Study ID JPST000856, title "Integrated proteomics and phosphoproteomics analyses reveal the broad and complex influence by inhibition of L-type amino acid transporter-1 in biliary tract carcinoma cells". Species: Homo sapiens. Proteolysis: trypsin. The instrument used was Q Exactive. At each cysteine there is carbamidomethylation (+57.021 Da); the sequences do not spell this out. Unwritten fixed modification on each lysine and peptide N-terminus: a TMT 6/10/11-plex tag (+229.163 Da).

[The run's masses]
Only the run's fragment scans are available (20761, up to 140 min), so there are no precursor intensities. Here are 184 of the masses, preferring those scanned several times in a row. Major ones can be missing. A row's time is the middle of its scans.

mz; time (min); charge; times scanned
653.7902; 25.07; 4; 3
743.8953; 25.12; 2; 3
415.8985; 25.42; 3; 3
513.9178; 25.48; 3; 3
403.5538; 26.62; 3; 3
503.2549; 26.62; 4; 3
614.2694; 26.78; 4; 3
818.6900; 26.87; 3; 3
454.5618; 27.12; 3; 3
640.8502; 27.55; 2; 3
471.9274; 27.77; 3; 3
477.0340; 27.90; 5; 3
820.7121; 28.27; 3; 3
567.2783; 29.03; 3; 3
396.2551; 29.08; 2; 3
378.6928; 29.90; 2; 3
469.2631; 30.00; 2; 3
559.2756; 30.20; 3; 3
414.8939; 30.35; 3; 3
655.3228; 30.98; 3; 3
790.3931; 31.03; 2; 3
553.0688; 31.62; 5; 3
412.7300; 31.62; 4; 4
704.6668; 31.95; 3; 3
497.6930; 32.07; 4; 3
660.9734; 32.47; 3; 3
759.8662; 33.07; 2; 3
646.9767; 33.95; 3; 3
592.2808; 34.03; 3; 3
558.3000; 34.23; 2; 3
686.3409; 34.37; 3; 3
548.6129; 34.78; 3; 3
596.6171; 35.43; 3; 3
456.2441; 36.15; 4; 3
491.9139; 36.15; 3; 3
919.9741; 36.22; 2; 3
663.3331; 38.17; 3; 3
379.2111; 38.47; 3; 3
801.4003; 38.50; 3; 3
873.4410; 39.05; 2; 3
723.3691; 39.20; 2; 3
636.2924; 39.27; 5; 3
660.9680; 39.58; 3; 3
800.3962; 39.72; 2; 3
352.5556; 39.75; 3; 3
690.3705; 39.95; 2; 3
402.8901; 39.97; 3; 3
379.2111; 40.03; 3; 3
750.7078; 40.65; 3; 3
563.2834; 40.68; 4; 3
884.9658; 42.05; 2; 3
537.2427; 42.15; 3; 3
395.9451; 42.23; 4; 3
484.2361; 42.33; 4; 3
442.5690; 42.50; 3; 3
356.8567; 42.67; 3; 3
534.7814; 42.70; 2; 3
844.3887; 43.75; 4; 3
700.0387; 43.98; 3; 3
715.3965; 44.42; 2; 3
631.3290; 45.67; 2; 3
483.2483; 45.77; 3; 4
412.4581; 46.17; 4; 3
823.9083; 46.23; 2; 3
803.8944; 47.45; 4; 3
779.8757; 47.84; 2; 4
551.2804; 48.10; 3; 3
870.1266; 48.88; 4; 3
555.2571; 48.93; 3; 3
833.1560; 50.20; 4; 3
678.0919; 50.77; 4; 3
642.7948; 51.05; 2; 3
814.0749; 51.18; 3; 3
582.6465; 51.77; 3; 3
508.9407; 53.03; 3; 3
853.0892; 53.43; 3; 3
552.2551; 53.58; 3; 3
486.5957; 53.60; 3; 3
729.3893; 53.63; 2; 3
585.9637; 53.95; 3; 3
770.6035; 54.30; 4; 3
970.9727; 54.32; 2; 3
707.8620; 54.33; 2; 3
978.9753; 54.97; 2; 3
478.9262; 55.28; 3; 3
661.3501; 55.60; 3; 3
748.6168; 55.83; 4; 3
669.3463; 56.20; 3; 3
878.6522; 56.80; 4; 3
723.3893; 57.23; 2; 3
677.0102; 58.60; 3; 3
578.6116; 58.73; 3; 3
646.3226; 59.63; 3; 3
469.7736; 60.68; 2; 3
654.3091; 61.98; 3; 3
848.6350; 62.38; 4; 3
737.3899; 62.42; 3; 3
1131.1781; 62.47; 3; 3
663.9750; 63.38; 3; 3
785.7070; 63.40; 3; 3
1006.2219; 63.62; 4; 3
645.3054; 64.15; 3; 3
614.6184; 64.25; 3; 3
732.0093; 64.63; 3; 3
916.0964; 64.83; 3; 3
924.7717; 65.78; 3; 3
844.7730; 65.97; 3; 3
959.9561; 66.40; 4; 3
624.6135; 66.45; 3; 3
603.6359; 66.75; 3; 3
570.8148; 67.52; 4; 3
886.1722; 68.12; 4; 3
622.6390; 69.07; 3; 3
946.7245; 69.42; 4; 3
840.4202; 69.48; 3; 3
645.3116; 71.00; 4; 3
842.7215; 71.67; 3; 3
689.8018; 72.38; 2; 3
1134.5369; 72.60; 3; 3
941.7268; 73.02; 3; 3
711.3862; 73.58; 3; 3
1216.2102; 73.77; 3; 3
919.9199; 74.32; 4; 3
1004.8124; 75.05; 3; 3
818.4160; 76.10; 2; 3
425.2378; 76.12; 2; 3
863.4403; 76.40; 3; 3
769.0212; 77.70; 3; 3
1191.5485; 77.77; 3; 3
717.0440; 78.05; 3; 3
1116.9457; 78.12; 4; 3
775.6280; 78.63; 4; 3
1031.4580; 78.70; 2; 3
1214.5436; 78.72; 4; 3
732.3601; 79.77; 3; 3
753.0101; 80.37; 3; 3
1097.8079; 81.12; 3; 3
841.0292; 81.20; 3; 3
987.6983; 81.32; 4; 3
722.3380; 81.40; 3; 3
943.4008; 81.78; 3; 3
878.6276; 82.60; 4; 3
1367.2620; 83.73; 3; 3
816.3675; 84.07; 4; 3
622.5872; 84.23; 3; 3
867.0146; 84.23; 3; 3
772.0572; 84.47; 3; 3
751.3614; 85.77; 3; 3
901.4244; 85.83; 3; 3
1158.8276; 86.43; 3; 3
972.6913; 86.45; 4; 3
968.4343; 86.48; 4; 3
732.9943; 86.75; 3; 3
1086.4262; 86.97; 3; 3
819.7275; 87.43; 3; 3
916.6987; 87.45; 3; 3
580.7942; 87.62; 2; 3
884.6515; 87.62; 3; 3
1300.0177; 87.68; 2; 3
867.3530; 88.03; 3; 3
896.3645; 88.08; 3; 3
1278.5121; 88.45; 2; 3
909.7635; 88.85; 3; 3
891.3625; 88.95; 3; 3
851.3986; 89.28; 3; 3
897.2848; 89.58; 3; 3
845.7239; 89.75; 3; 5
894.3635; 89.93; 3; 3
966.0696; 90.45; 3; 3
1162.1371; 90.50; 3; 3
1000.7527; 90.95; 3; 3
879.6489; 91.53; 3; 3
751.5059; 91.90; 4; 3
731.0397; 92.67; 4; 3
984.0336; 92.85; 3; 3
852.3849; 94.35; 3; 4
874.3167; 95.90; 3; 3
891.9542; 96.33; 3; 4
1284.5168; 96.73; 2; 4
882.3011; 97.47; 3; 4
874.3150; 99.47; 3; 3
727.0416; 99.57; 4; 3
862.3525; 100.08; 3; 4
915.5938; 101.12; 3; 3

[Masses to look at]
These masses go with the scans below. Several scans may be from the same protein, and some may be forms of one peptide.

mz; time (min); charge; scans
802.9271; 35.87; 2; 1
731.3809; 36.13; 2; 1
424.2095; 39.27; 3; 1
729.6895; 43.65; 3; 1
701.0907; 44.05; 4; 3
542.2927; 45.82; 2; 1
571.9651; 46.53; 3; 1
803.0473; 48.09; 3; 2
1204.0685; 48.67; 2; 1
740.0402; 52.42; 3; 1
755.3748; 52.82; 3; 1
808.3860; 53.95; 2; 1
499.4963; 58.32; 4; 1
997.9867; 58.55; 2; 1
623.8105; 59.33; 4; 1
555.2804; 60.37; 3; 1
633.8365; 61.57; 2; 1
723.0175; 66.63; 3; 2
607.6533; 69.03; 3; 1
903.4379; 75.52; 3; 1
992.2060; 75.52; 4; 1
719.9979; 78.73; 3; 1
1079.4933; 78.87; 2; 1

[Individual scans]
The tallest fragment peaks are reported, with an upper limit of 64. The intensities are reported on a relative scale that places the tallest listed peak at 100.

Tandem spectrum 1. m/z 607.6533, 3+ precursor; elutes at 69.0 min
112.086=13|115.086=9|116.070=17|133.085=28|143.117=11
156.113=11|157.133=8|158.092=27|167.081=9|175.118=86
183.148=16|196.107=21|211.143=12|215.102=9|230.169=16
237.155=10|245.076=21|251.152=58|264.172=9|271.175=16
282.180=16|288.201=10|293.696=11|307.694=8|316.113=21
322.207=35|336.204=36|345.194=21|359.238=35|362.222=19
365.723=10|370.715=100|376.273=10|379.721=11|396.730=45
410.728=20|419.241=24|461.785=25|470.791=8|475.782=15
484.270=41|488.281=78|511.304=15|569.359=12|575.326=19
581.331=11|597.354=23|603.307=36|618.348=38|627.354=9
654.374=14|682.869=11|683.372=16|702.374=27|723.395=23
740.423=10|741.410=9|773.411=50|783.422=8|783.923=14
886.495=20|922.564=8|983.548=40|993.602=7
Identified fragments:
| m/z | ion |
|---|---|
| 112.09 | imm R-NH3 |
| 158.09 | y1-NH3 |
| 175.12 | y1 |
| 183.15 | internal-PL-CO |
| 211.14 | internal-PL |
| 215.10 | internal-VD |
| 230.17 | intact tag |
| 245.08 | internal-DE |
| 251.15 | b2^2 |
| 271.18 | y2-NH3 |
| 282.18 | internal-PLA |
| 288.20 | y2 |
| 307.69 | b3^2 |
| 316.11 | internal-DEA |
| 336.20 | b4^2 |
| 345.19 | b1 |
| 359.24 | y3 |
| 370.72 | b5-H3PO4^2 |
| 419.24 | b6-H3PO4^2 |
| 475.78 | b7-H3PO4^2 |
| 484.27 | b2-NH3 |
| 488.28 | y4 |
| 511.30 | b8-H3PO4^2 |
| 597.35 | b3-NH3 |
| 603.31 | y5 |
| 618.35 | b10-H3PO4^2 |
| 654.37 | b4-NH3 |
| 682.87 | b11-H3PO4^2 |
| 683.37 | b11-H3PO4^2 M+1 |
| 702.37 | y6 |
| 740.42 | b5-H3PO4 |
| 773.41 | y7 |
| 886.50 | y8 |
| 983.55 | y9 |
Assignment: DRLGS(ph)PLAVDEALR
Probability: 0.99
Not ruled out: none
Protein: [F-actin]-monooxygenase MICAL3 (MICAL3, Q7RTP6)

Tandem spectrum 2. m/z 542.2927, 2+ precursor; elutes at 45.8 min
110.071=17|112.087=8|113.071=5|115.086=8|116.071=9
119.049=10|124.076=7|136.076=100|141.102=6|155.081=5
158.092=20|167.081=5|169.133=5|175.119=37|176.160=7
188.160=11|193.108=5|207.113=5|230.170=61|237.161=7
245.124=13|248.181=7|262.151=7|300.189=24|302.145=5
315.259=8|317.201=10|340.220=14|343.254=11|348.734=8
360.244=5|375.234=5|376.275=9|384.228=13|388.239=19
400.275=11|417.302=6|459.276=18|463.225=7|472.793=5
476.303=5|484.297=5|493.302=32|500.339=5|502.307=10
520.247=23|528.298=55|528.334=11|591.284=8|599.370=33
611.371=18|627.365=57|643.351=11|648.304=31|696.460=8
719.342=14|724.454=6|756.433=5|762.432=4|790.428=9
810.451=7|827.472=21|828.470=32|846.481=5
Identified fragments:
| m/z | ion |
|---|---|
| 112.09 | imm R-NH3 |
| 158.09 | y1-NH3 |
| 175.12 | y1 |
| 230.17 | intact tag |
| 245.12 | y2-NH3 |
| 262.15 | y2 |
| 315.26 | a1 |
| 343.25 | b1 |
| 375.23 | y3 |
| 400.28 | b2 |
| 493.30 | precursor-H3PO4^2 |
| 500.34 | a3 |
| 528.33 | b3 |
| 611.37 | b4-H3PO4 |
| 643.35 | y6-H3PO4 |
| 724.45 | b5-H3PO4 |
Assignment: LGQT(ph)ISR
Probability: 0.90
Not ruled out: none
Protein: [F-actin]-monooxygenase MICAL3 (MICAL3, Q7RTP6)

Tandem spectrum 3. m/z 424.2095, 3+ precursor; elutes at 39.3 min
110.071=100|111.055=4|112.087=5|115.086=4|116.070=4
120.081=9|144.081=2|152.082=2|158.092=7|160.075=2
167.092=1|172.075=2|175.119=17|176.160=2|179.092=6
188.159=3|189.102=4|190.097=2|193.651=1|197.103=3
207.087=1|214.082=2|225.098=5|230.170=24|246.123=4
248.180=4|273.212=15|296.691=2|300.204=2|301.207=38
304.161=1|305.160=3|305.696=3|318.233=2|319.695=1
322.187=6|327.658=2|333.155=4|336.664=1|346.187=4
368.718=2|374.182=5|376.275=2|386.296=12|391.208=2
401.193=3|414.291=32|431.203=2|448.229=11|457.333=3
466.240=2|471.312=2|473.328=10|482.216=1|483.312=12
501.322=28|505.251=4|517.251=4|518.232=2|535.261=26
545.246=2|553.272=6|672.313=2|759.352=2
Identified fragments:
| m/z | ion |
|---|---|
| 110.07 | imm H |
| 112.09 | imm R-NH3 |
| 120.08 | imm F |
| 158.09 | y1-NH3 |
| 175.12 | y1 |
| 197.10 | internal-SH-CO |
| 207.09 | internal-SH-H2O |
| 225.10 | internal-SH |
| 230.17 | intact tag |
| 273.21 | a1 |
| 301.21 | b1 |
| 305.16 | y2-NH3 |
| 319.70 | b4^2 |
| 322.19 | y2 |
| 336.66 | y6-H3PO4^2 |
| 386.30 | a2 |
| 391.21 | y3-H3PO4 |
| 414.29 | b2 |
| 448.23 | y4-H3PO4 |
| 473.33 | a3 |
| 483.31 | b3-H2O |
| 501.32 | b3 |
| 535.26 | y5-H3PO4 |
| 759.35 | y7-H3PO4 |
Assignment: AISHSGS(ph)FR
Probability: 0.50
Not ruled out: AISHS(ph)GSFR - 0.50
The peaks do not settle the modification site.
Protein: Neuron navigator 3 (NAV3, Q8IVL0)

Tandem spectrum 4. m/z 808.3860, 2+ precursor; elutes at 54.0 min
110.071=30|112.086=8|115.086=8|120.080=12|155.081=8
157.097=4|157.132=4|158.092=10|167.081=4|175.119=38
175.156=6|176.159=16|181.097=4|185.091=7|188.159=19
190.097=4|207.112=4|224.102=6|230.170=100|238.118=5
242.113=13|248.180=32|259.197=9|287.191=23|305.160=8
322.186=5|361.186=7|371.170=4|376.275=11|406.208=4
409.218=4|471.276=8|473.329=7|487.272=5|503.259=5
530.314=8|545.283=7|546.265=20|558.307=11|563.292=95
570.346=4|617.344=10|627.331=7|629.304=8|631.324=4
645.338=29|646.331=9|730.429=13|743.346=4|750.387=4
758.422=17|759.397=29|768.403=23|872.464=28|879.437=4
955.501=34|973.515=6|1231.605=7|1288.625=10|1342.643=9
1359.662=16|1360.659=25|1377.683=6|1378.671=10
Identified fragments:
| m/z | ion |
|---|---|
| 112.09 | imm R-NH3 |
| 120.08 | imm F |
| 155.08 | internal-PG |
| 157.10 | internal-PS-CO |
| 158.09 | y1-NH3 |
| 167.08 | internal-PS-H2O |
| 175.12 | y1 |
| 185.09 | internal-PS |
| 224.10 | internal-PGS-H2O |
| 230.17 | intact tag |
| 242.11 | internal-PGS |
| 259.20 | a1 |
| 287.19 | b1 |
| 305.16 | y2-NH3 |
| 322.19 | y2 |
| 409.22 | y3 |
| 471.28 | b3 |
| 530.31 | a4 |
| 545.28 | y5-H2O |
| 546.27 | y5-NH3 |
| 558.31 | b4 |
| 563.29 | y5 |
| 617.34 | a5 |
| 627.33 | b5-H2O |
| 645.34 | b5 |
| 646.33 | y6-H3PO4 |
| 730.43 | a6 |
| 758.42 | b6 |
| 759.40 | precursor-H3PO4^2 |
| 872.46 | b7 |
| 955.50 | b8-H3PO4 |
| 1231.61 | y12-H3PO4 |
Assignment: GPSSSLNT(ph)PGSFR
Probability: 0.99
Not ruled out: none
Protein: Nuclear distribution protein nudE homolog 1 (NDE1, Q9NXR1)

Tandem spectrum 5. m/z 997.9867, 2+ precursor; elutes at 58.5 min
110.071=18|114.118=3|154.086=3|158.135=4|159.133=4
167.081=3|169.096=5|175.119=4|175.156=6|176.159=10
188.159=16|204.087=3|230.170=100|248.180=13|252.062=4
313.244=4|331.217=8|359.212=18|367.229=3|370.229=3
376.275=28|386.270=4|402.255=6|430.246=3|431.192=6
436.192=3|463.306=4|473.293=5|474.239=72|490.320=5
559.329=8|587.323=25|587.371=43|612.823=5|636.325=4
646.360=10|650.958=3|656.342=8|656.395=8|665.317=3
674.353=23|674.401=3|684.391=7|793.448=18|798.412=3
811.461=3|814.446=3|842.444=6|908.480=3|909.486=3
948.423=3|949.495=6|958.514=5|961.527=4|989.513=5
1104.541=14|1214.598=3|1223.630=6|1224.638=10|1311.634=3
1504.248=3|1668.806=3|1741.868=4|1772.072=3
Identified fragments:
| m/z | ion |
|---|---|
| 110.07 | imm H |
| 169.10 | internal-PA |
| 230.17 | intact tag |
| 331.22 | a1 |
| 359.21 | b1 |
| 376.28 | y1 |
| 431.19 | internal-PAFD |
| 473.29 | y2-NH3 |
| 474.24 | b2 |
| 490.32 | y2 |
| 559.33 | a3 |
| 587.32 | b3 |
| 587.37 | y3 |
| 646.36 | a4 |
| 656.34 | b4-H2O |
| 656.40 | y4-H3PO4 |
| 674.35 | b4 |
| 793.45 | y5-H3PO4 |
| 814.45 | a6 |
| 842.44 | b6 |
| 908.48 | y6-H3PO4 |
| 989.51 | b7 |
| 1104.54 | b8 |
| 1223.63 | y9-H3PO4 |
Assignment: EDLSPAFDHS(ph)PNK
Probability: 0.99
Not ruled out: none
Protein: Tyrosine-protein phosphatase non-receptor type 2 (PTPN2, P17706)

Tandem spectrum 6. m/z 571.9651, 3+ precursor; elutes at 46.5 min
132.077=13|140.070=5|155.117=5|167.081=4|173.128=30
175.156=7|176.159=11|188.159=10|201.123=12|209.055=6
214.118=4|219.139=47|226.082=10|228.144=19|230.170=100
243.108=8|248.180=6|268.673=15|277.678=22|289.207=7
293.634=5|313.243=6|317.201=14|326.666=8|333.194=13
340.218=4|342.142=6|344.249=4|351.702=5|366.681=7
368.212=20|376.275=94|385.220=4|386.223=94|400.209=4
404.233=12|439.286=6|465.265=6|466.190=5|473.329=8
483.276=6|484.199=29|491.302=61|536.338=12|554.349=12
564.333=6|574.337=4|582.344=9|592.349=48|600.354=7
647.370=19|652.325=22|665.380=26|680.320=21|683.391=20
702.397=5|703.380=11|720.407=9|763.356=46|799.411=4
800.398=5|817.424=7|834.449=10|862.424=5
Identified fragments:
| m/z | ion |
|---|---|
| 173.13 | internal-VT-CO |
| 201.12 | internal-VT |
| 214.12 | internal-VN |
| 230.17 | intact tag |
| 243.11 | internal-NQ |
| 289.21 | a1 |
| 317.20 | b1 |
| 351.70 | y4-H2O^2 |
| 376.28 | y1 |
| 386.22 | b2-H3PO4 |
| 466.19 | b2-H2O |
| 483.28 | b3-H3PO4 |
| 484.20 | b2 |
| 491.30 | y2 |
| 574.34 | y3-H2O |
| 582.34 | b4-H3PO4 |
| 592.35 | y3 |
| 652.33 | a4 |
| 680.32 | b4 |
| 683.39 | b5-H3PO4 |
| 702.40 | y4-H2O |
| 703.38 | y4-NH3 |
| 720.41 | y4 |
| 763.36 | b5-H2O |
| 817.42 | y5-NH3 |
| 834.45 | y5 |
| 862.42 | b6-H2O |
Assignment: SS(ph)PVTVNQTDK
Probability: 0.99
Not ruled out: none
Protein: Neuron navigator 3 (NAV3, Q8IVL0)

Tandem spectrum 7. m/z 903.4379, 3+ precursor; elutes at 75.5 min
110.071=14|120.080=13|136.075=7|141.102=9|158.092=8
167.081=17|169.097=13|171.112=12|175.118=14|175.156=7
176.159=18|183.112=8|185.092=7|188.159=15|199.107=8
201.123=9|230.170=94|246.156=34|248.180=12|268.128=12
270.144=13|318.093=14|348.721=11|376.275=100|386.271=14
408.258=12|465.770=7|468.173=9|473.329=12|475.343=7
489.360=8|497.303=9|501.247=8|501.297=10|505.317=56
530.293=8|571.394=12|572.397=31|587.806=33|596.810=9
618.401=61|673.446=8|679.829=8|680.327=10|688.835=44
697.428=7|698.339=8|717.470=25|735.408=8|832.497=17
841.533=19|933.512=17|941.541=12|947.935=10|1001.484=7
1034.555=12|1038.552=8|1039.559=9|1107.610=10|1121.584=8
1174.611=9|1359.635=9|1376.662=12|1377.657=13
Identified fragments:
| m/z | ion |
|---|---|
| 120.08 | imm F |
| 183.11 | internal-LS-H2O |
| 201.12 | internal-LS |
| 230.17 | intact tag |
| 318.09 | internal-DSD |
| 348.72 | b4-H3PO4^2 |
| 376.28 | y1 |
| 386.27 | b1 |
| 465.77 | b6-H3PO4^2 |
| 497.30 | b2-NH3 |
| 505.32 | y2 |
| 530.29 | b7-H3PO4^2 |
| 587.81 | b8-H3PO4^2 |
| 618.40 | y3 |
| 688.84 | b10-H3PO4^2 |
| 717.47 | y4 |
| 832.50 | y5 |
| 1034.56 | y7 |
| 1121.58 | y8 |
| 1174.61 | b8-H3PO4 |
| 1376.66 | b10-H3PO4 |
| 1377.66 | b10-H3PO4 M+1 |
Assignment: RQLS(ph)FSEDSDLSSDDVLEK
Probability: 0.85
Not ruled out: RQLSFS(ph)EDSDLSSDDVLEK - 0.10
The peaks do not settle the modification site.
Protein: [F-actin]-monooxygenase MICAL3 (MICAL3, Q7RTP6)

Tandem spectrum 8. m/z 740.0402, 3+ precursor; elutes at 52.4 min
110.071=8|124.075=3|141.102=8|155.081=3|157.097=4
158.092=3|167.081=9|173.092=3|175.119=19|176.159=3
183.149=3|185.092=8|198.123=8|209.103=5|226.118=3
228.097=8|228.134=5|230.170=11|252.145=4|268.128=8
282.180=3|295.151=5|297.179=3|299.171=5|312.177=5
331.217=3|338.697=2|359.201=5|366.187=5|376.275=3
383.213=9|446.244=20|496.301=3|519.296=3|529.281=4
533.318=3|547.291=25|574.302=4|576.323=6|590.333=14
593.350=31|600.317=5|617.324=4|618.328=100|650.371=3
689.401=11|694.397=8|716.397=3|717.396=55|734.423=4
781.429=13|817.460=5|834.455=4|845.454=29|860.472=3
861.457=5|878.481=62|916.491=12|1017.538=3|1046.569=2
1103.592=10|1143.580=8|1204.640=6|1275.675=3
Identified fragments:
| m/z | ion |
|---|---|
| 110.07 | imm H |
| 155.08 | internal-TA-H2O |
| 157.10 | internal-PS-CO |
| 158.09 | y1-NH3 |
| 167.08 | internal-PS-H2O |
| 173.09 | internal-TA |
| 175.12 | y1 |
| 185.09 | internal-PS |
| 209.10 | internal-AH |
| 228.13 | internal-VQ |
| 230.17 | intact tag |
| 282.18 | internal-PIA |
| 295.15 | y2-NH3 |
| 297.18 | y5^2 |
| 299.17 | internal-AVQ |
| 312.18 | y2 |
| 331.22 | b1 |
| 338.70 | y6-H2O^2 |
| 366.19 | y3-NH3 |
| 383.21 | y3 |
| 446.24 | b2 |
| 496.30 | y4 |
| 519.30 | a3 |
| 529.28 | b3-H2O |
| 547.29 | b3 |
| 576.32 | y5-NH3 |
| 590.33 | a4 |
| 593.35 | y5 |
| 600.32 | b4-H2O |
| 618.33 | b4 |
| 689.40 | a5 |
| 694.40 | y6 |
| 717.40 | b5 |
| 781.43 | y7 |
| 817.46 | a6 |
| 845.45 | b6 |
| 860.47 | y8-H2O |
| 861.46 | y8-NH3 |
| 878.48 | y8 |
| 916.49 | b7 |
| 1017.54 | b8 |
| 1046.57 | y10-H3PO4 |
| 1103.59 | y11-H3PO4 |
| 1143.58 | b10-H3PO4 |
| 1204.64 | y12-H3PO4 |
| 1275.68 | y13-H3PO4 |
Assignment: TDTAVQATGS(ph)VPSTPIAHR
Probability: 0.99
Not ruled out: none
Protein: Nuclear distribution protein nudE homolog 1 (NDE1, Q9NXR1)

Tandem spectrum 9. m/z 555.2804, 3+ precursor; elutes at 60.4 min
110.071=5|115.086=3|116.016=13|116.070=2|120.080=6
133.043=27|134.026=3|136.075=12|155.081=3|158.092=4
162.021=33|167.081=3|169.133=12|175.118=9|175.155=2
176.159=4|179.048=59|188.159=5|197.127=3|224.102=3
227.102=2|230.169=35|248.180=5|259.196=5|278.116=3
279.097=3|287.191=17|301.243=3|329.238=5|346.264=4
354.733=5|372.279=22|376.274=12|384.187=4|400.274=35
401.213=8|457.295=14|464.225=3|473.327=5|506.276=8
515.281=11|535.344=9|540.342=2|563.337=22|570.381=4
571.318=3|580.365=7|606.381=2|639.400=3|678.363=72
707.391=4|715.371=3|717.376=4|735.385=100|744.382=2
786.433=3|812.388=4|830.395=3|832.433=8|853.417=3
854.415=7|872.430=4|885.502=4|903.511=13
Identified fragments:
| m/z | ion |
|---|---|
| 158.09 | y1-NH3 |
| 175.12 | y1 |
| 230.17 | intact tag |
| 301.24 | a1 |
| 329.24 | b1 |
| 384.19 | y3-NH3 |
| 401.21 | y3 |
| 457.30 | b2 |
| 464.23 | y9^2 |
| 570.38 | b3 |
| 571.32 | y5 |
| 639.40 | b4-H3PO4 |
| 715.37 | y7 |
| 812.39 | y8-H2O |
| 830.40 | y8 |
Assignment: VQIS(ph)PDSGGLPER
Probability: 0.90
Not ruled out: none
Protein: Far upstream element-binding protein 2 (KHSRP, Q92945)

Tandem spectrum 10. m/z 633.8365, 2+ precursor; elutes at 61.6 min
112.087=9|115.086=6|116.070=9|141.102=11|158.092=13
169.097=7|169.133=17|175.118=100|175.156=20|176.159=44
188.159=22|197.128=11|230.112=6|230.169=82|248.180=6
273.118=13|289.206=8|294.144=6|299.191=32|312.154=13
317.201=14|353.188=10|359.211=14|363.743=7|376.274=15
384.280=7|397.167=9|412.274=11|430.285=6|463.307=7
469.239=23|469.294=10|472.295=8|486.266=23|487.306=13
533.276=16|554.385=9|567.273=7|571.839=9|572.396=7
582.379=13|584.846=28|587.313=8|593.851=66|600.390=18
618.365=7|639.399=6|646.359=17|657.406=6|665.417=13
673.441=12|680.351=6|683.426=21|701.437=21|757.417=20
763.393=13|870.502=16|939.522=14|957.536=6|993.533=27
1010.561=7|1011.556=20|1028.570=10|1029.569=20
Identified fragments:
| m/z | ion |
|---|---|
| 112.09 | imm R-NH3 |
| 158.09 | y1-NH3 |
| 175.12 | y1 |
| 230.17 | intact tag |
| 273.12 | y2-NH3 |
| 312.15 | internal-PVD |
| 397.17 | b1 |
| 412.27 | b2-H3PO4 |
| 469.24 | y4-NH3 |
| 469.29 | b3-H3PO4 |
| 486.27 | y4 |
| 567.27 | b3 |
| 582.38 | b4-H3PO4 |
| 584.85 | precursor-H3PO4^2 |
| 587.31 | y5 |
| 680.35 | b4 |
| 683.43 | b5-H3PO4 |
| 757.42 | y7 |
| 763.39 | b5-H2O |
| 870.50 | y8 |
Assignment: S(ph)LGLTPVDR
Probability: 0.99
Not ruled out: none
Protein: [F-actin]-monooxygenase MICAL3 (MICAL3, Q7RTP6)

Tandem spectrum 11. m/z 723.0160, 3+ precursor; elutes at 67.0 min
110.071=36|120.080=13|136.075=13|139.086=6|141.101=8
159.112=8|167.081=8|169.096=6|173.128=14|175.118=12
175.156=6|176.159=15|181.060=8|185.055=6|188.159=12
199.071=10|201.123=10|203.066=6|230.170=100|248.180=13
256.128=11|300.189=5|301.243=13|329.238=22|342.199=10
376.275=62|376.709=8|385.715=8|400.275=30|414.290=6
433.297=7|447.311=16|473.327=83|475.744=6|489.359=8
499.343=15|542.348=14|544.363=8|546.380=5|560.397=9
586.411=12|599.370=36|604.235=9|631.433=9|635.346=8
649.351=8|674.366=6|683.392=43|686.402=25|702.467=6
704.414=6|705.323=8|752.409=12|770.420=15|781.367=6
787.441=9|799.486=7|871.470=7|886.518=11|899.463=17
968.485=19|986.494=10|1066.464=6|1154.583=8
Identified fragments:
| m/z | ion |
|---|---|
| 173.13 | internal-SL-CO |
| 185.06 | internal-DS-H2O |
| 201.12 | internal-SL |
| 203.07 | internal-DS |
| 230.17 | intact tag |
| 300.19 | y4-H3PO4^2 |
| 301.24 | a1 |
| 329.24 | b1 |
| 376.28 | y1 |
| 400.28 | b2 |
| 473.33 | y2 |
| 499.34 | b3 |
| 542.35 | y3-H3PO4 |
| 599.37 | y4-H3PO4 |
| 683.39 | b5-H3PO4 |
| 686.40 | y5-H3PO4 |
| 770.42 | b6-H3PO4 |
| 781.37 | b5 |
| 799.49 | y6-H3PO4 |
| 886.52 | y7-H3PO4 |
| 899.46 | b7-H3PO4 |
| 986.49 | b8-H3PO4 |
| 1066.46 | b8-H2O |
Assignment: VAVS(ph)DSESVSLSGS(ph)PK
Probability: 0.98
Not ruled out: none
Protein: Neuron navigator 3 (NAV3, Q8IVL0)

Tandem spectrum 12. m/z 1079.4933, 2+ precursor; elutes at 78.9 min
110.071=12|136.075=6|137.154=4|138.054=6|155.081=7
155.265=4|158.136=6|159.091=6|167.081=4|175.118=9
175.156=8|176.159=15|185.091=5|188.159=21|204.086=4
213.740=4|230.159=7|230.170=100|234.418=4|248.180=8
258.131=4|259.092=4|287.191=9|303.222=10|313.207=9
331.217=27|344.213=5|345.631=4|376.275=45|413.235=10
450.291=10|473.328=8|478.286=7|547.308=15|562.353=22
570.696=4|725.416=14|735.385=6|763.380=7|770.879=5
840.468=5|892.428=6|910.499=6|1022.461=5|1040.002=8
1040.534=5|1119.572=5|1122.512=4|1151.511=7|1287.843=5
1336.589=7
Identified fragments:
| m/z | ion |
|---|---|
| 136.08 | imm Y |
| 159.09 | imm W |
| 230.17 | intact tag |
| 303.22 | a1 |
| 331.22 | b1 |
| 376.28 | y1 |
| 450.29 | a2 |
| 478.29 | b2 |
| 547.31 | b3-H3PO4 |
| 562.35 | y2 |
| 725.42 | y3 |
| 763.38 | b5-H3PO4 |
| 892.43 | b6-H3PO4 |
| 910.50 | y5 |
Assignment: TFS(ph)SEEEEANYWK
Probability: 0.90
Not ruled out: TFSS(ph)EEEEANYWK - 0.10
The peaks do not settle the modification site.
Protein: Nuclear distribution protein nudE homolog 1 (NDE1, Q9NXR1)

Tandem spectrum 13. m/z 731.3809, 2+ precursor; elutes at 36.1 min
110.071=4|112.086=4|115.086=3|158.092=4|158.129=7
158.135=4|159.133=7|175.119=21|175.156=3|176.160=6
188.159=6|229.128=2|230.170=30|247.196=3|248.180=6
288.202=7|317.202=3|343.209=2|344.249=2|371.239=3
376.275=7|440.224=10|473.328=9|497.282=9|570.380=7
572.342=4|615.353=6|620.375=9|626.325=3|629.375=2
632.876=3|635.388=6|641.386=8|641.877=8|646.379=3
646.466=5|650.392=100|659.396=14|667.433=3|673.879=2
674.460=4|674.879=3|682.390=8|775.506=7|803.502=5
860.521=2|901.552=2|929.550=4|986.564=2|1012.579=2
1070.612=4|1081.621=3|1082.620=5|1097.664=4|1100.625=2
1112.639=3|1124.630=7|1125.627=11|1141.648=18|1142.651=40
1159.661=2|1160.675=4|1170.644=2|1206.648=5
Identified fragments:
| m/z | ion |
|---|---|
| 112.09 | imm R-NH3 |
| 158.09 | y1-NH3 |
| 175.12 | y1 |
| 230.17 | intact tag |
| 288.20 | y2 |
| 317.20 | b1 |
| 371.24 | y3-CH4SO |
| 646.47 | a2 |
| 674.46 | b2 |
| 682.39 | precursor-H3PO4^2 |
| 775.51 | a3 |
| 803.50 | b3 |
| 860.52 | b4 |
| 929.55 | b5-H3PO4 |
Assignment: SKEGS(ph)M(ox)LR
Probability: 0.90
Not ruled out: none
Protein: Golgi-specific brefeldin A-resistance guanine nucleotide exchange factor 1 (GBF1, Q92538)

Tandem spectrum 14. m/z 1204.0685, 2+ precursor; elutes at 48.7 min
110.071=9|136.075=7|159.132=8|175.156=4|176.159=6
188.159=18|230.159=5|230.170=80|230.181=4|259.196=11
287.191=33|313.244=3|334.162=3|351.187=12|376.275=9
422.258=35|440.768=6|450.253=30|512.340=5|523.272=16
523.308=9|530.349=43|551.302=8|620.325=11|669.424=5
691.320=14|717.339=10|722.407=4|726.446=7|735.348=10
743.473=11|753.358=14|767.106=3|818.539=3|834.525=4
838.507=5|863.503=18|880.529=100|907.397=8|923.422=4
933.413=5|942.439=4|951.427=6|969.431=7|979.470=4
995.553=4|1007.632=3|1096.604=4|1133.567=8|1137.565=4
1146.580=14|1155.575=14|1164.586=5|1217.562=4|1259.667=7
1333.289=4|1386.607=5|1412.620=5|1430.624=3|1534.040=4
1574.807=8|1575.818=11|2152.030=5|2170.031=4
Identified fragments:
| m/z | ion |
|---|---|
| 110.07 | imm H |
| 136.08 | imm Y |
| 230.17 | intact tag |
| 259.20 | a1 |
| 287.19 | b1 |
| 351.19 | internal-HGR |
| 376.28 | y1 |
| 422.26 | a2 |
| 450.25 | b2 |
| 512.34 | y3-H2O |
| 523.31 | a3 |
| 530.35 | y3 |
| 551.30 | b3 |
| 620.33 | b4-H2O |
| 669.42 | y4-NH3 |
| 726.45 | y5-NH3 |
| 735.35 | b5-H2O |
| 743.47 | y5 |
| 753.36 | b5 |
| 863.50 | y6-NH3 |
| 880.53 | y6 |
| 951.43 | b7-H3PO4 |
| 995.55 | y7 |
| 1096.60 | y8 |
| 1259.67 | y9 |
Assignment: GYTSDS(ph)EVYTDHGRPGK
Probability: 0.55
Not ruled out: GYTS(ph)DSEVYTDHGRPGK - 0.40
The peaks do not settle the modification site.
Protein: Golgi-specific brefeldin A-resistance guanine nucleotide exchange factor 1 (GBF1, Q92538)

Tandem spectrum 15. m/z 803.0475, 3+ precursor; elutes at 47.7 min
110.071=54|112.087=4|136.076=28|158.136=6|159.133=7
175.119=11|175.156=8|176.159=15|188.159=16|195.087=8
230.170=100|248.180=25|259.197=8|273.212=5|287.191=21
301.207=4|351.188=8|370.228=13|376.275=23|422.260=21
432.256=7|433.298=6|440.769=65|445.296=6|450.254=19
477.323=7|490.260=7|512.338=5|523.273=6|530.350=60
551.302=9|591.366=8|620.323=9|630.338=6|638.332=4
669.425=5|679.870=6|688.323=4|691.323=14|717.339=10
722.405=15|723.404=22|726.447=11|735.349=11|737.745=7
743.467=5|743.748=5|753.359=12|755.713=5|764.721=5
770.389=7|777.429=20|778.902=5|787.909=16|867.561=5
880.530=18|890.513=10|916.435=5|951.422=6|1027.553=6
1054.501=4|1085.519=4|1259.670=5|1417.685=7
Identified fragments:
| m/z | ion |
|---|---|
| 110.07 | imm H |
| 112.09 | imm R-NH3 |
| 136.08 | imm Y |
| 195.09 | internal-HG |
| 230.17 | intact tag |
| 259.20 | a1 |
| 287.19 | b1 |
| 351.19 | internal-HGR |
| 376.28 | y1 |
| 422.26 | a2 |
| 432.26 | y6-NH3^2 |
| 433.30 | y2 |
| 440.77 | y6^2 |
| 450.25 | b2 |
| 512.34 | y3-H2O |
| 530.35 | y3 |
| 551.30 | b3 |
| 620.32 | b4-H2O |
| 630.34 | y9^2 |
| 638.33 | b4 |
| 669.43 | y4-NH3 |
| 679.87 | y10^2 |
| 726.45 | y5-NH3 |
| 735.35 | b5-H2O |
| 743.47 | y5 |
| 753.36 | b5 |
| 770.39 | precursor-H3PO4^3 |
| 778.90 | y12-H3PO4^2 |
| 880.53 | y6 |
| 951.42 | b7-H3PO4 |
| 1259.67 | y9 |
Assignment: GYTSDS(ph)EVYTDHGRPGK
Probability: 0.95
Not ruled out: none
Protein: Golgi-specific brefeldin A-resistance guanine nucleotide exchange factor 1 (GBF1, Q92538)

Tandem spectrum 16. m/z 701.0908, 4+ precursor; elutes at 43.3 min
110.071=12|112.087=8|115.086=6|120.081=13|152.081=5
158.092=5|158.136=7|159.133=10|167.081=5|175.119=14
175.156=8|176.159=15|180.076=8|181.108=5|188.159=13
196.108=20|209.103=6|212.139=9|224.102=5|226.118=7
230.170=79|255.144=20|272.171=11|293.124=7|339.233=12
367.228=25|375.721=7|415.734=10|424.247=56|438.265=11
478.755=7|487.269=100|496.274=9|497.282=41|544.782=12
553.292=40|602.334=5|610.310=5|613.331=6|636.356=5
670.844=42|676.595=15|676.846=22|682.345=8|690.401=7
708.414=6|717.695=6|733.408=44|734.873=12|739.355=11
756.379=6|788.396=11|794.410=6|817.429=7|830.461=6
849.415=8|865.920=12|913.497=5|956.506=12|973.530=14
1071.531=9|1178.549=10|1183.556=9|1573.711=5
Identified fragments: none made
Assignment: no peptide assigned

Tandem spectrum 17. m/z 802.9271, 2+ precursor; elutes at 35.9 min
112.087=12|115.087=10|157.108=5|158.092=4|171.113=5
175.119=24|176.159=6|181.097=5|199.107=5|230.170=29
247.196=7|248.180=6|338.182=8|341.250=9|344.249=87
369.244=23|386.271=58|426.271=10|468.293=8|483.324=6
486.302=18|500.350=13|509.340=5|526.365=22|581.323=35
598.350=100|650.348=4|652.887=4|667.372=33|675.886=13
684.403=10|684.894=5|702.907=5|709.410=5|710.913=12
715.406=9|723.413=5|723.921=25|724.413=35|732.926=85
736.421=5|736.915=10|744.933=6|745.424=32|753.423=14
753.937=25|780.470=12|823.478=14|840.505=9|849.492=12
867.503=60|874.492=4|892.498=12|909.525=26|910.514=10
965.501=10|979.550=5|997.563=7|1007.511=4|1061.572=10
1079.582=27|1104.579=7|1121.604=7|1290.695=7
Identified fragments:
| m/z | ion |
|---|---|
| 112.09 | imm R-NH3 |
| 157.11 | y1-H2O |
| 158.09 | y1-NH3 |
| 175.12 | y1 |
| 230.17 | intact tag |
| 386.27 | b1 |
| 468.29 | y4-H2O |
| 483.32 | b2 |
| 486.30 | y4 |
| 581.32 | b3-NH3 |
| 598.35 | b3 |
| 667.37 | b4-H3PO4 |
| 753.94 | precursor-H3PO4^2 |
| 823.48 | y7-NH3 |
| 840.51 | y7 |
| 909.53 | y8-H3PO4 |
| 1007.51 | y8 |
| 1121.60 | y10-H3PO4 |
Assignment: RPDS(ph)PTRPTLR
Probability: 0.99
Not ruled out: none
Protein: [F-actin]-monooxygenase MICAL3 (MICAL3, Q7RTP6)

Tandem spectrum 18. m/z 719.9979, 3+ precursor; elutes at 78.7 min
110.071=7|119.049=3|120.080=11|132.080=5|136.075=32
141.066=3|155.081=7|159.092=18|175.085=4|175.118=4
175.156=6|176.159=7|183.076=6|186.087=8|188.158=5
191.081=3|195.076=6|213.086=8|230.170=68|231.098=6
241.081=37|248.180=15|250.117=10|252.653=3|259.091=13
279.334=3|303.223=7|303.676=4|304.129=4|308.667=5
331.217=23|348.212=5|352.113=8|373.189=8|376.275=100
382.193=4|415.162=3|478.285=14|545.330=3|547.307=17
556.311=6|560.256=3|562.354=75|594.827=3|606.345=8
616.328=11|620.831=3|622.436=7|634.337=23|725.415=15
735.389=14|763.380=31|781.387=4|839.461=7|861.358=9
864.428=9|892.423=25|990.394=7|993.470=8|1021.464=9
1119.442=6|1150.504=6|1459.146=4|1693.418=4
Same neutral mass as scan 12, in a different charge state and at about the same time. The peaks in common include scan 12's b1, b2, y1, y2 and y3.
Identified fragments:
| m/z | ion |
|---|---|
| 120.08 | imm F |
| 136.08 | imm Y |
| 159.09 | imm W |
| 186.09 | internal-AN |
| 230.17 | intact tag |
| 231.10 | internal-EE-CO |
| 241.08 | internal-EE-H2O |
| 259.09 | internal-EE |
| 303.22 | a1 |
| 331.22 | b1 |
| 376.28 | y1 |
| 478.29 | b2 |
| 545.33 | y2-NH3 |
| 547.31 | b3-H3PO4 |
| 562.35 | y2 |
| 634.34 | b4-H3PO4 |
| 725.42 | y3 |
| 763.38 | b5-H3PO4 |
| 839.46 | y4 |
| 861.36 | b5 |
| 892.42 | b6-H3PO4 |
| 990.39 | b6 |
| 1021.46 | b7-H3PO4 |
| 1119.44 | b7 |
| 1150.50 | b8-H3PO4 |
Assignment: TFS(ph)SEEEEANYWK
Probability: 0.80
Not ruled out: TFSS(ph)EEEEANYWK - 0.20
The peaks do not settle the modification site.
Protein: Nuclear distribution protein nudE homolog 1 (NDE1, Q9NXR1)

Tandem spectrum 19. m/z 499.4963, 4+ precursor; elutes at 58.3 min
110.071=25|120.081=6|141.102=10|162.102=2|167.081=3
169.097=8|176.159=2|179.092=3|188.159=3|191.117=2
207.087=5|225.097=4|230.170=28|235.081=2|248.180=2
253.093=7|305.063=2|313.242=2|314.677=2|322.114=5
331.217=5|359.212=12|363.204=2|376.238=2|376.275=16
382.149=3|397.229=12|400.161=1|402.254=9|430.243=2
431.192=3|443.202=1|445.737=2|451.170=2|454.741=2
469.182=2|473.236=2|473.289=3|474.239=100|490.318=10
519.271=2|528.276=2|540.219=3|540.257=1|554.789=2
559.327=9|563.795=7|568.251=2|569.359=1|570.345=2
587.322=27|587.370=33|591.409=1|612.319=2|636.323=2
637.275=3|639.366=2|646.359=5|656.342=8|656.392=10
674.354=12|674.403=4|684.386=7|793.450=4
The same neutral mass as scan 5, at another charge and at about the same time. The peaks in common include that scan's b1, b2, b3, b4, y1, y2 and y3.
Identified fragments:
| m/z | ion |
|---|---|
| 110.07 | imm H |
| 120.08 | imm F |
| 141.10 | internal-PA-CO |
| 169.10 | internal-PA |
| 225.10 | internal-DH-CO |
| 230.17 | intact tag |
| 253.09 | internal-DH |
| 305.06 | internal-HS(ph) |
| 331.22 | a1 |
| 359.21 | b1 |
| 376.28 | y1 |
| 397.23 | y5-H3PO4^2 |
| 400.16 | internal-FDH |
| 431.19 | internal-PAFD |
| 454.74 | y6-H3PO4^2 |
| 473.29 | y2-NH3 |
| 474.24 | b2 |
| 490.32 | y2 |
| 528.28 | y7-H3PO4^2 |
| 559.33 | a3 |
| 563.80 | y8-H3PO4^2 |
| 568.25 | internal-PAFDH |
| 569.36 | y3-H2O |
| 570.35 | y3-NH3 |
| 587.32 | b3 |
| 587.37 | y3 |
| 612.32 | y9-H3PO4^2 |
| 646.36 | a4 |
| 656.34 | b4-H2O |
| 656.39 | y4-H3PO4 |
| 674.35 | b4 |
| 793.45 | y5-H3PO4 |
Assignment: EDLSPAFDHS(ph)PNK
Probability: 0.99
Not ruled out: none
Protein: Tyrosine-protein phosphatase non-receptor type 2 (PTPN2, P17706)

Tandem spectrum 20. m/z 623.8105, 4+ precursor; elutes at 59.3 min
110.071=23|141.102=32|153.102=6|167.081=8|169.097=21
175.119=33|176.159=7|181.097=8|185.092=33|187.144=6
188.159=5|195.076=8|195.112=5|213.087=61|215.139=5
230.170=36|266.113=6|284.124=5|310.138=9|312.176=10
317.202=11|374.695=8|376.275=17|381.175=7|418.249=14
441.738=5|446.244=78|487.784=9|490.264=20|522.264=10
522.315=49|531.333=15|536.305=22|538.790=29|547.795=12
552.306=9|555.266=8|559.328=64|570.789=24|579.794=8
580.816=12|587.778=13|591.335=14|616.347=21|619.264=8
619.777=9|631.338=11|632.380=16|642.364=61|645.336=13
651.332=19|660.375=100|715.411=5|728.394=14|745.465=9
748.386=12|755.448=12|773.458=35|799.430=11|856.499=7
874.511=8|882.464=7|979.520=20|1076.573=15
Identified fragments:
| m/z | ion |
|---|---|
| 110.07 | imm H |
| 141.10 | internal-PA-CO |
| 169.10 | internal-PA |
| 175.12 | y1 |
| 185.09 | internal-PD-CO |
| 187.14 | internal-LT-CO |
| 195.11 | internal-PP |
| 213.09 | internal-PD |
| 215.14 | internal-LT |
| 230.17 | intact tag |
| 284.12 | internal-DPA |
| 310.14 | internal-PDP |
| 312.18 | y2 |
| 317.20 | b1 |
| 381.18 | internal-PDPA |
| 418.25 | a2 |
| 446.24 | b2 |
| 522.26 | y9-H3PO4^2 |
| 522.32 | y4 |
| 531.33 | a3 |
| 559.33 | b3 |
| 570.79 | y10-H3PO4^2 |
| 587.78 | y10-CH4SO^2 |
| 591.34 | y5-H3PO4 |
| 619.78 | y10^2 |
| 632.38 | a4 |
| 642.36 | b4-H2O |
| 660.38 | b4 |
| 728.39 | y6-H3PO4 |
| 745.47 | a5 |
| 755.45 | b5-H2O |
| 773.46 | b5 |
| 799.43 | y7-H3PO4 |
| 856.50 | b6-H2O |
| 874.51 | b6 |
Assignment: SELTLTPDPAPPM(ox)AHS(ph)PLHR
Probability: 0.99
Not ruled out: none
Protein: Sphingosine kinase 2 (SPHK2, Q9NRA0)

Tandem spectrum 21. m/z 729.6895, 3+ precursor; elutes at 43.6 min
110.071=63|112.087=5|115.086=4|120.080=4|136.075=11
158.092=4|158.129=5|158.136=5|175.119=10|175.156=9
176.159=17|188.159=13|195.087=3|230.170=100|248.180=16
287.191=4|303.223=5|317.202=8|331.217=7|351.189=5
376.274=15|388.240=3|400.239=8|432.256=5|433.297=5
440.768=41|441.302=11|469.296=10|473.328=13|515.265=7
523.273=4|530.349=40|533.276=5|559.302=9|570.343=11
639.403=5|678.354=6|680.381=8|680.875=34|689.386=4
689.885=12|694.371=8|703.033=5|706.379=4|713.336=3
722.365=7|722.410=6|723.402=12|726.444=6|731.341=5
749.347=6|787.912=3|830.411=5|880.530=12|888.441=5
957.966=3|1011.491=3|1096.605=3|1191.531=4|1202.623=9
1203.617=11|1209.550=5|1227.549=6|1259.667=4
Against scan 15, the neutral mass is about 220.07 Da lighter. The peaks in common include scan 15's y1, y2, y3, y6, y6^2 and y9. Moved by the same mass: that scan's b5 to 533.28 (b3 here).
Identified fragments:
| m/z | ion |
|---|---|
| 110.07 | imm H |
| 112.09 | imm R-NH3 |
| 136.08 | imm Y |
| 230.17 | intact tag |
| 303.22 | a1 |
| 331.22 | b1 |
| 351.19 | internal-HGR |
| 376.27 | y1 |
| 400.24 | b2-H2O |
| 432.26 | y6-NH3^2 |
| 433.30 | y2 |
| 440.77 | y6^2 |
| 515.27 | b3-H2O |
| 530.35 | y3 |
| 533.28 | b3 |
| 726.44 | y5-NH3 |
| 731.34 | b5-H3PO4 |
| 830.41 | b6-H3PO4 |
| 880.53 | y6 |
| 1096.61 | y8 |
| 1209.55 | b9-H3PO4 |
| 1259.67 | y9 |
Assignment: TSDS(ph)EVYTDHGRPGK
Probability: 0.60
Not ruled out: TS(ph)DSEVYTDHGRPGK - 0.35
The peaks do not settle the modification site.
Protein: Golgi-specific brefeldin A-resistance guanine nucleotide exchange factor 1 (GBF1, Q92538)

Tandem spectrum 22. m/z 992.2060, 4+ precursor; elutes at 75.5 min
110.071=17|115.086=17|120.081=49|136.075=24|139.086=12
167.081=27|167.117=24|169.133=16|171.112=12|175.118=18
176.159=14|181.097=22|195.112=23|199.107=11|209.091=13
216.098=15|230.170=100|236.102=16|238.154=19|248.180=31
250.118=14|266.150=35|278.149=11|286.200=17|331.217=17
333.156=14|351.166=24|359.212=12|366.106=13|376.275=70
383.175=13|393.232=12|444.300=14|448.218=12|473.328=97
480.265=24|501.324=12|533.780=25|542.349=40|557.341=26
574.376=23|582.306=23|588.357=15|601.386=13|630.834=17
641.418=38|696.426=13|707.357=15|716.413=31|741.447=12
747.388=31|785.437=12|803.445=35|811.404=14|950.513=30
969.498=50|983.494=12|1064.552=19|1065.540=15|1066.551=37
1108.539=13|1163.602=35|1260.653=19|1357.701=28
Identified fragments:
| m/z | ion |
|---|---|
| 120.08 | imm F |
| 175.12 | y1 |
| 230.17 | intact tag |
| 331.22 | b1 |
| 444.30 | b2 |
| 473.33 | a3 |
| 501.32 | b3 |
| 533.78 | y10^2 |
| 557.34 | y5 |
| 582.31 | y11^2 |
| 588.36 | b4 |
| 630.83 | y12^2 |
| 716.41 | b5 |
| 785.44 | b6-H2O |
| 803.45 | b6 |
| 950.51 | b7 |
| 969.50 | y9 |
| 1064.55 | b8 |
| 1066.55 | y10 |
| 1163.60 | y11 |
| 1260.65 | y12 |
| 1357.70 | y13 |
Assignment: TLGSQSFNTSDSAM(ox)LT(ph)PPSS(ph)PPPPPPPGEEPATLR
Probability: 0.20
Not ruled out: TLGSQSFNTS(ph)DSAM(ox)LTPPSS(ph)PPPPPPPGEEPATLR - 0.10; TLGSQSFNTSDS(ph)AM(ox)LTPPSS(ph)PPPPPPPGEEPATLR - 0.10; TLGSQSFNT(ph)SDSAM(ox)LTPPSS(ph)PPPPPPPGEEPATLR - 0.10
The peaks do not settle the modification site.
Protein: [F-actin]-monooxygenase MICAL3 (MICAL3, Q7RTP6), if the peptide is right

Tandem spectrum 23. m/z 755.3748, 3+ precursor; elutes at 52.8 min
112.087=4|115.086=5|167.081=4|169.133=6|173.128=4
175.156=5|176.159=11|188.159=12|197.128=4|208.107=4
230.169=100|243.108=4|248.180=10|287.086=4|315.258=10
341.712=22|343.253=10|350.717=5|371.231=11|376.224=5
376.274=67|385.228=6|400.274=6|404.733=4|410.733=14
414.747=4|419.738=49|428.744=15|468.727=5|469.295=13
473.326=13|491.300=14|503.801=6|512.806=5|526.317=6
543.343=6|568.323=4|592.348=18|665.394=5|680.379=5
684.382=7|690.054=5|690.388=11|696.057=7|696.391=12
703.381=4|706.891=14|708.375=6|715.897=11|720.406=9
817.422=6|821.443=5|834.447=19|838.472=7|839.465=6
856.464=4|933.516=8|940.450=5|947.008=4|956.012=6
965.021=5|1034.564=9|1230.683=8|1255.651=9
Relative to scan 6, this peptide measures about 550.23 Da heavier. Recurring here: scan 6's y1, y2, y3, y4 and y5.
Identified fragments:
| m/z | ion |
|---|---|
| 112.09 | imm R-NH3 |
| 230.17 | intact tag |
| 315.26 | a1 |
| 341.71 | b5-H3PO4^2 |
| 343.25 | b1 |
| 376.27 | y1 |
| 385.23 | b6-H3PO4^2 |
| 400.27 | b2 |
| 468.73 | b7-H3PO4^2 |
| 469.30 | b3-H3PO4 |
| 491.30 | y2 |
| 526.32 | b4-H3PO4 |
| 592.35 | y3 |
| 703.38 | y4-NH3 |
| 720.41 | y4 |
| 817.42 | y5-NH3 |
| 834.45 | y5 |
| 933.52 | y6 |
| 1034.56 | y7 |
| 1230.68 | y9 |
Assignment: IGS(ph)GRSS(ph)PVTVNQTDK
Probability: 0.90
Not ruled out: none
Protein: Neuron navigator 3 (NAV3, Q8IVL0)

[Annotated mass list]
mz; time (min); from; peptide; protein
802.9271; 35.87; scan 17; RPDS(ph)PTRPTLR; MICAL3
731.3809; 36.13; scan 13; SKEGS(ph)M(ox)LR; GBF1
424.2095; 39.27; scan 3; AISHSGS(ph)FR (site uncertain); NAV3
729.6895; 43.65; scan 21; TSDS(ph)EVYTDHGRPGK (site uncertain); GBF1
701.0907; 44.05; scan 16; not assigned; -
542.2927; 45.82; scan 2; LGQT(ph)ISR; MICAL3
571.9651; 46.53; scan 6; SS(ph)PVTVNQTDK; NAV3
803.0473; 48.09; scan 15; GYTSDS(ph)EVYTDHGRPGK; GBF1
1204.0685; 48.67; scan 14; GYTSDS(ph)EVYTDHGRPGK (site uncertain); GBF1
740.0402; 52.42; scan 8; TDTAVQATGS(ph)VPSTPIAHR; NDE1
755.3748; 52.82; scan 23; IGS(ph)GRSS(ph)PVTVNQTDK; NAV3
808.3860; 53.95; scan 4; GPSSSLNT(ph)PGSFR; NDE1
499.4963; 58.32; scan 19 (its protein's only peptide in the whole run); EDLSPAFDHS(ph)PNK; PTPN2 (rests on one peptide)
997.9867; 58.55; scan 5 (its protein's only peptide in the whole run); EDLSPAFDHS(ph)PNK; PTPN2 (rests on one peptide)
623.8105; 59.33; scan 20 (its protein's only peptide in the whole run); SELTLTPDPAPPM(ox)AHS(ph)PLHR; SPHK2 (rests on one peptide)
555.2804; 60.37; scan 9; VQIS(ph)PDSGGLPER; KHSRP
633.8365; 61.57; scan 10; S(ph)LGLTPVDR; MICAL3
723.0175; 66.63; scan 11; VAVS(ph)DSESVSLSGS(ph)PK; NAV3
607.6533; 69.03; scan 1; DRLGS(ph)PLAVDEALR; MICAL3
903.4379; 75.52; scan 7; RQLS(ph)FSEDSDLSSDDVLEK (site uncertain); MICAL3
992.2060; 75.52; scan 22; TLGSQSFNTSDSAM(ox)LT(ph)PPSS(ph)PPPPPPPGEEPATLR (only a guess); MICAL3, if the peptide is right
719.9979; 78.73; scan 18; TFS(ph)SEEEEANYWK (site uncertain); NDE1
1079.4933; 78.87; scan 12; TFS(ph)SEEEEANYWK (site uncertain); NDE1

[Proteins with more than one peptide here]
- Scans 1, 2, 7, 10 and 17: 5 peptides of [F-actin]-monooxygenase MICAL3 (MICAL3, Q7RTP6). These scans cover residues 657-663, 1306-1319, 1337-1345, 1646-1656 and 1789-1807 of its 2002 residues. Scan 22 may belong here too.
- Scans 3, 6, 11 and 23: 4 peptides of Neuron navigator 3 (NAV3, Q8IVL0). These scans cover residues 1184-1199, 1204-1219 and 1530-1538 of its 2385 residues.
- Scans 4, 8, 12 and 18: 3 peptides of Nuclear distribution protein nudE homolog 1 (NDE1, Q9NXR1). These scans cover residues 7-19 and 202-233 of its 335 residues.
- Scans 13, 14, 15 and 21: 3 peptides of Golgi-specific brefeldin A-resistance guanine nucleotide exchange factor 1 (GBF1, Q92538). These scans cover residues 1316-1332 and 1454-1461 of its 1860 residues.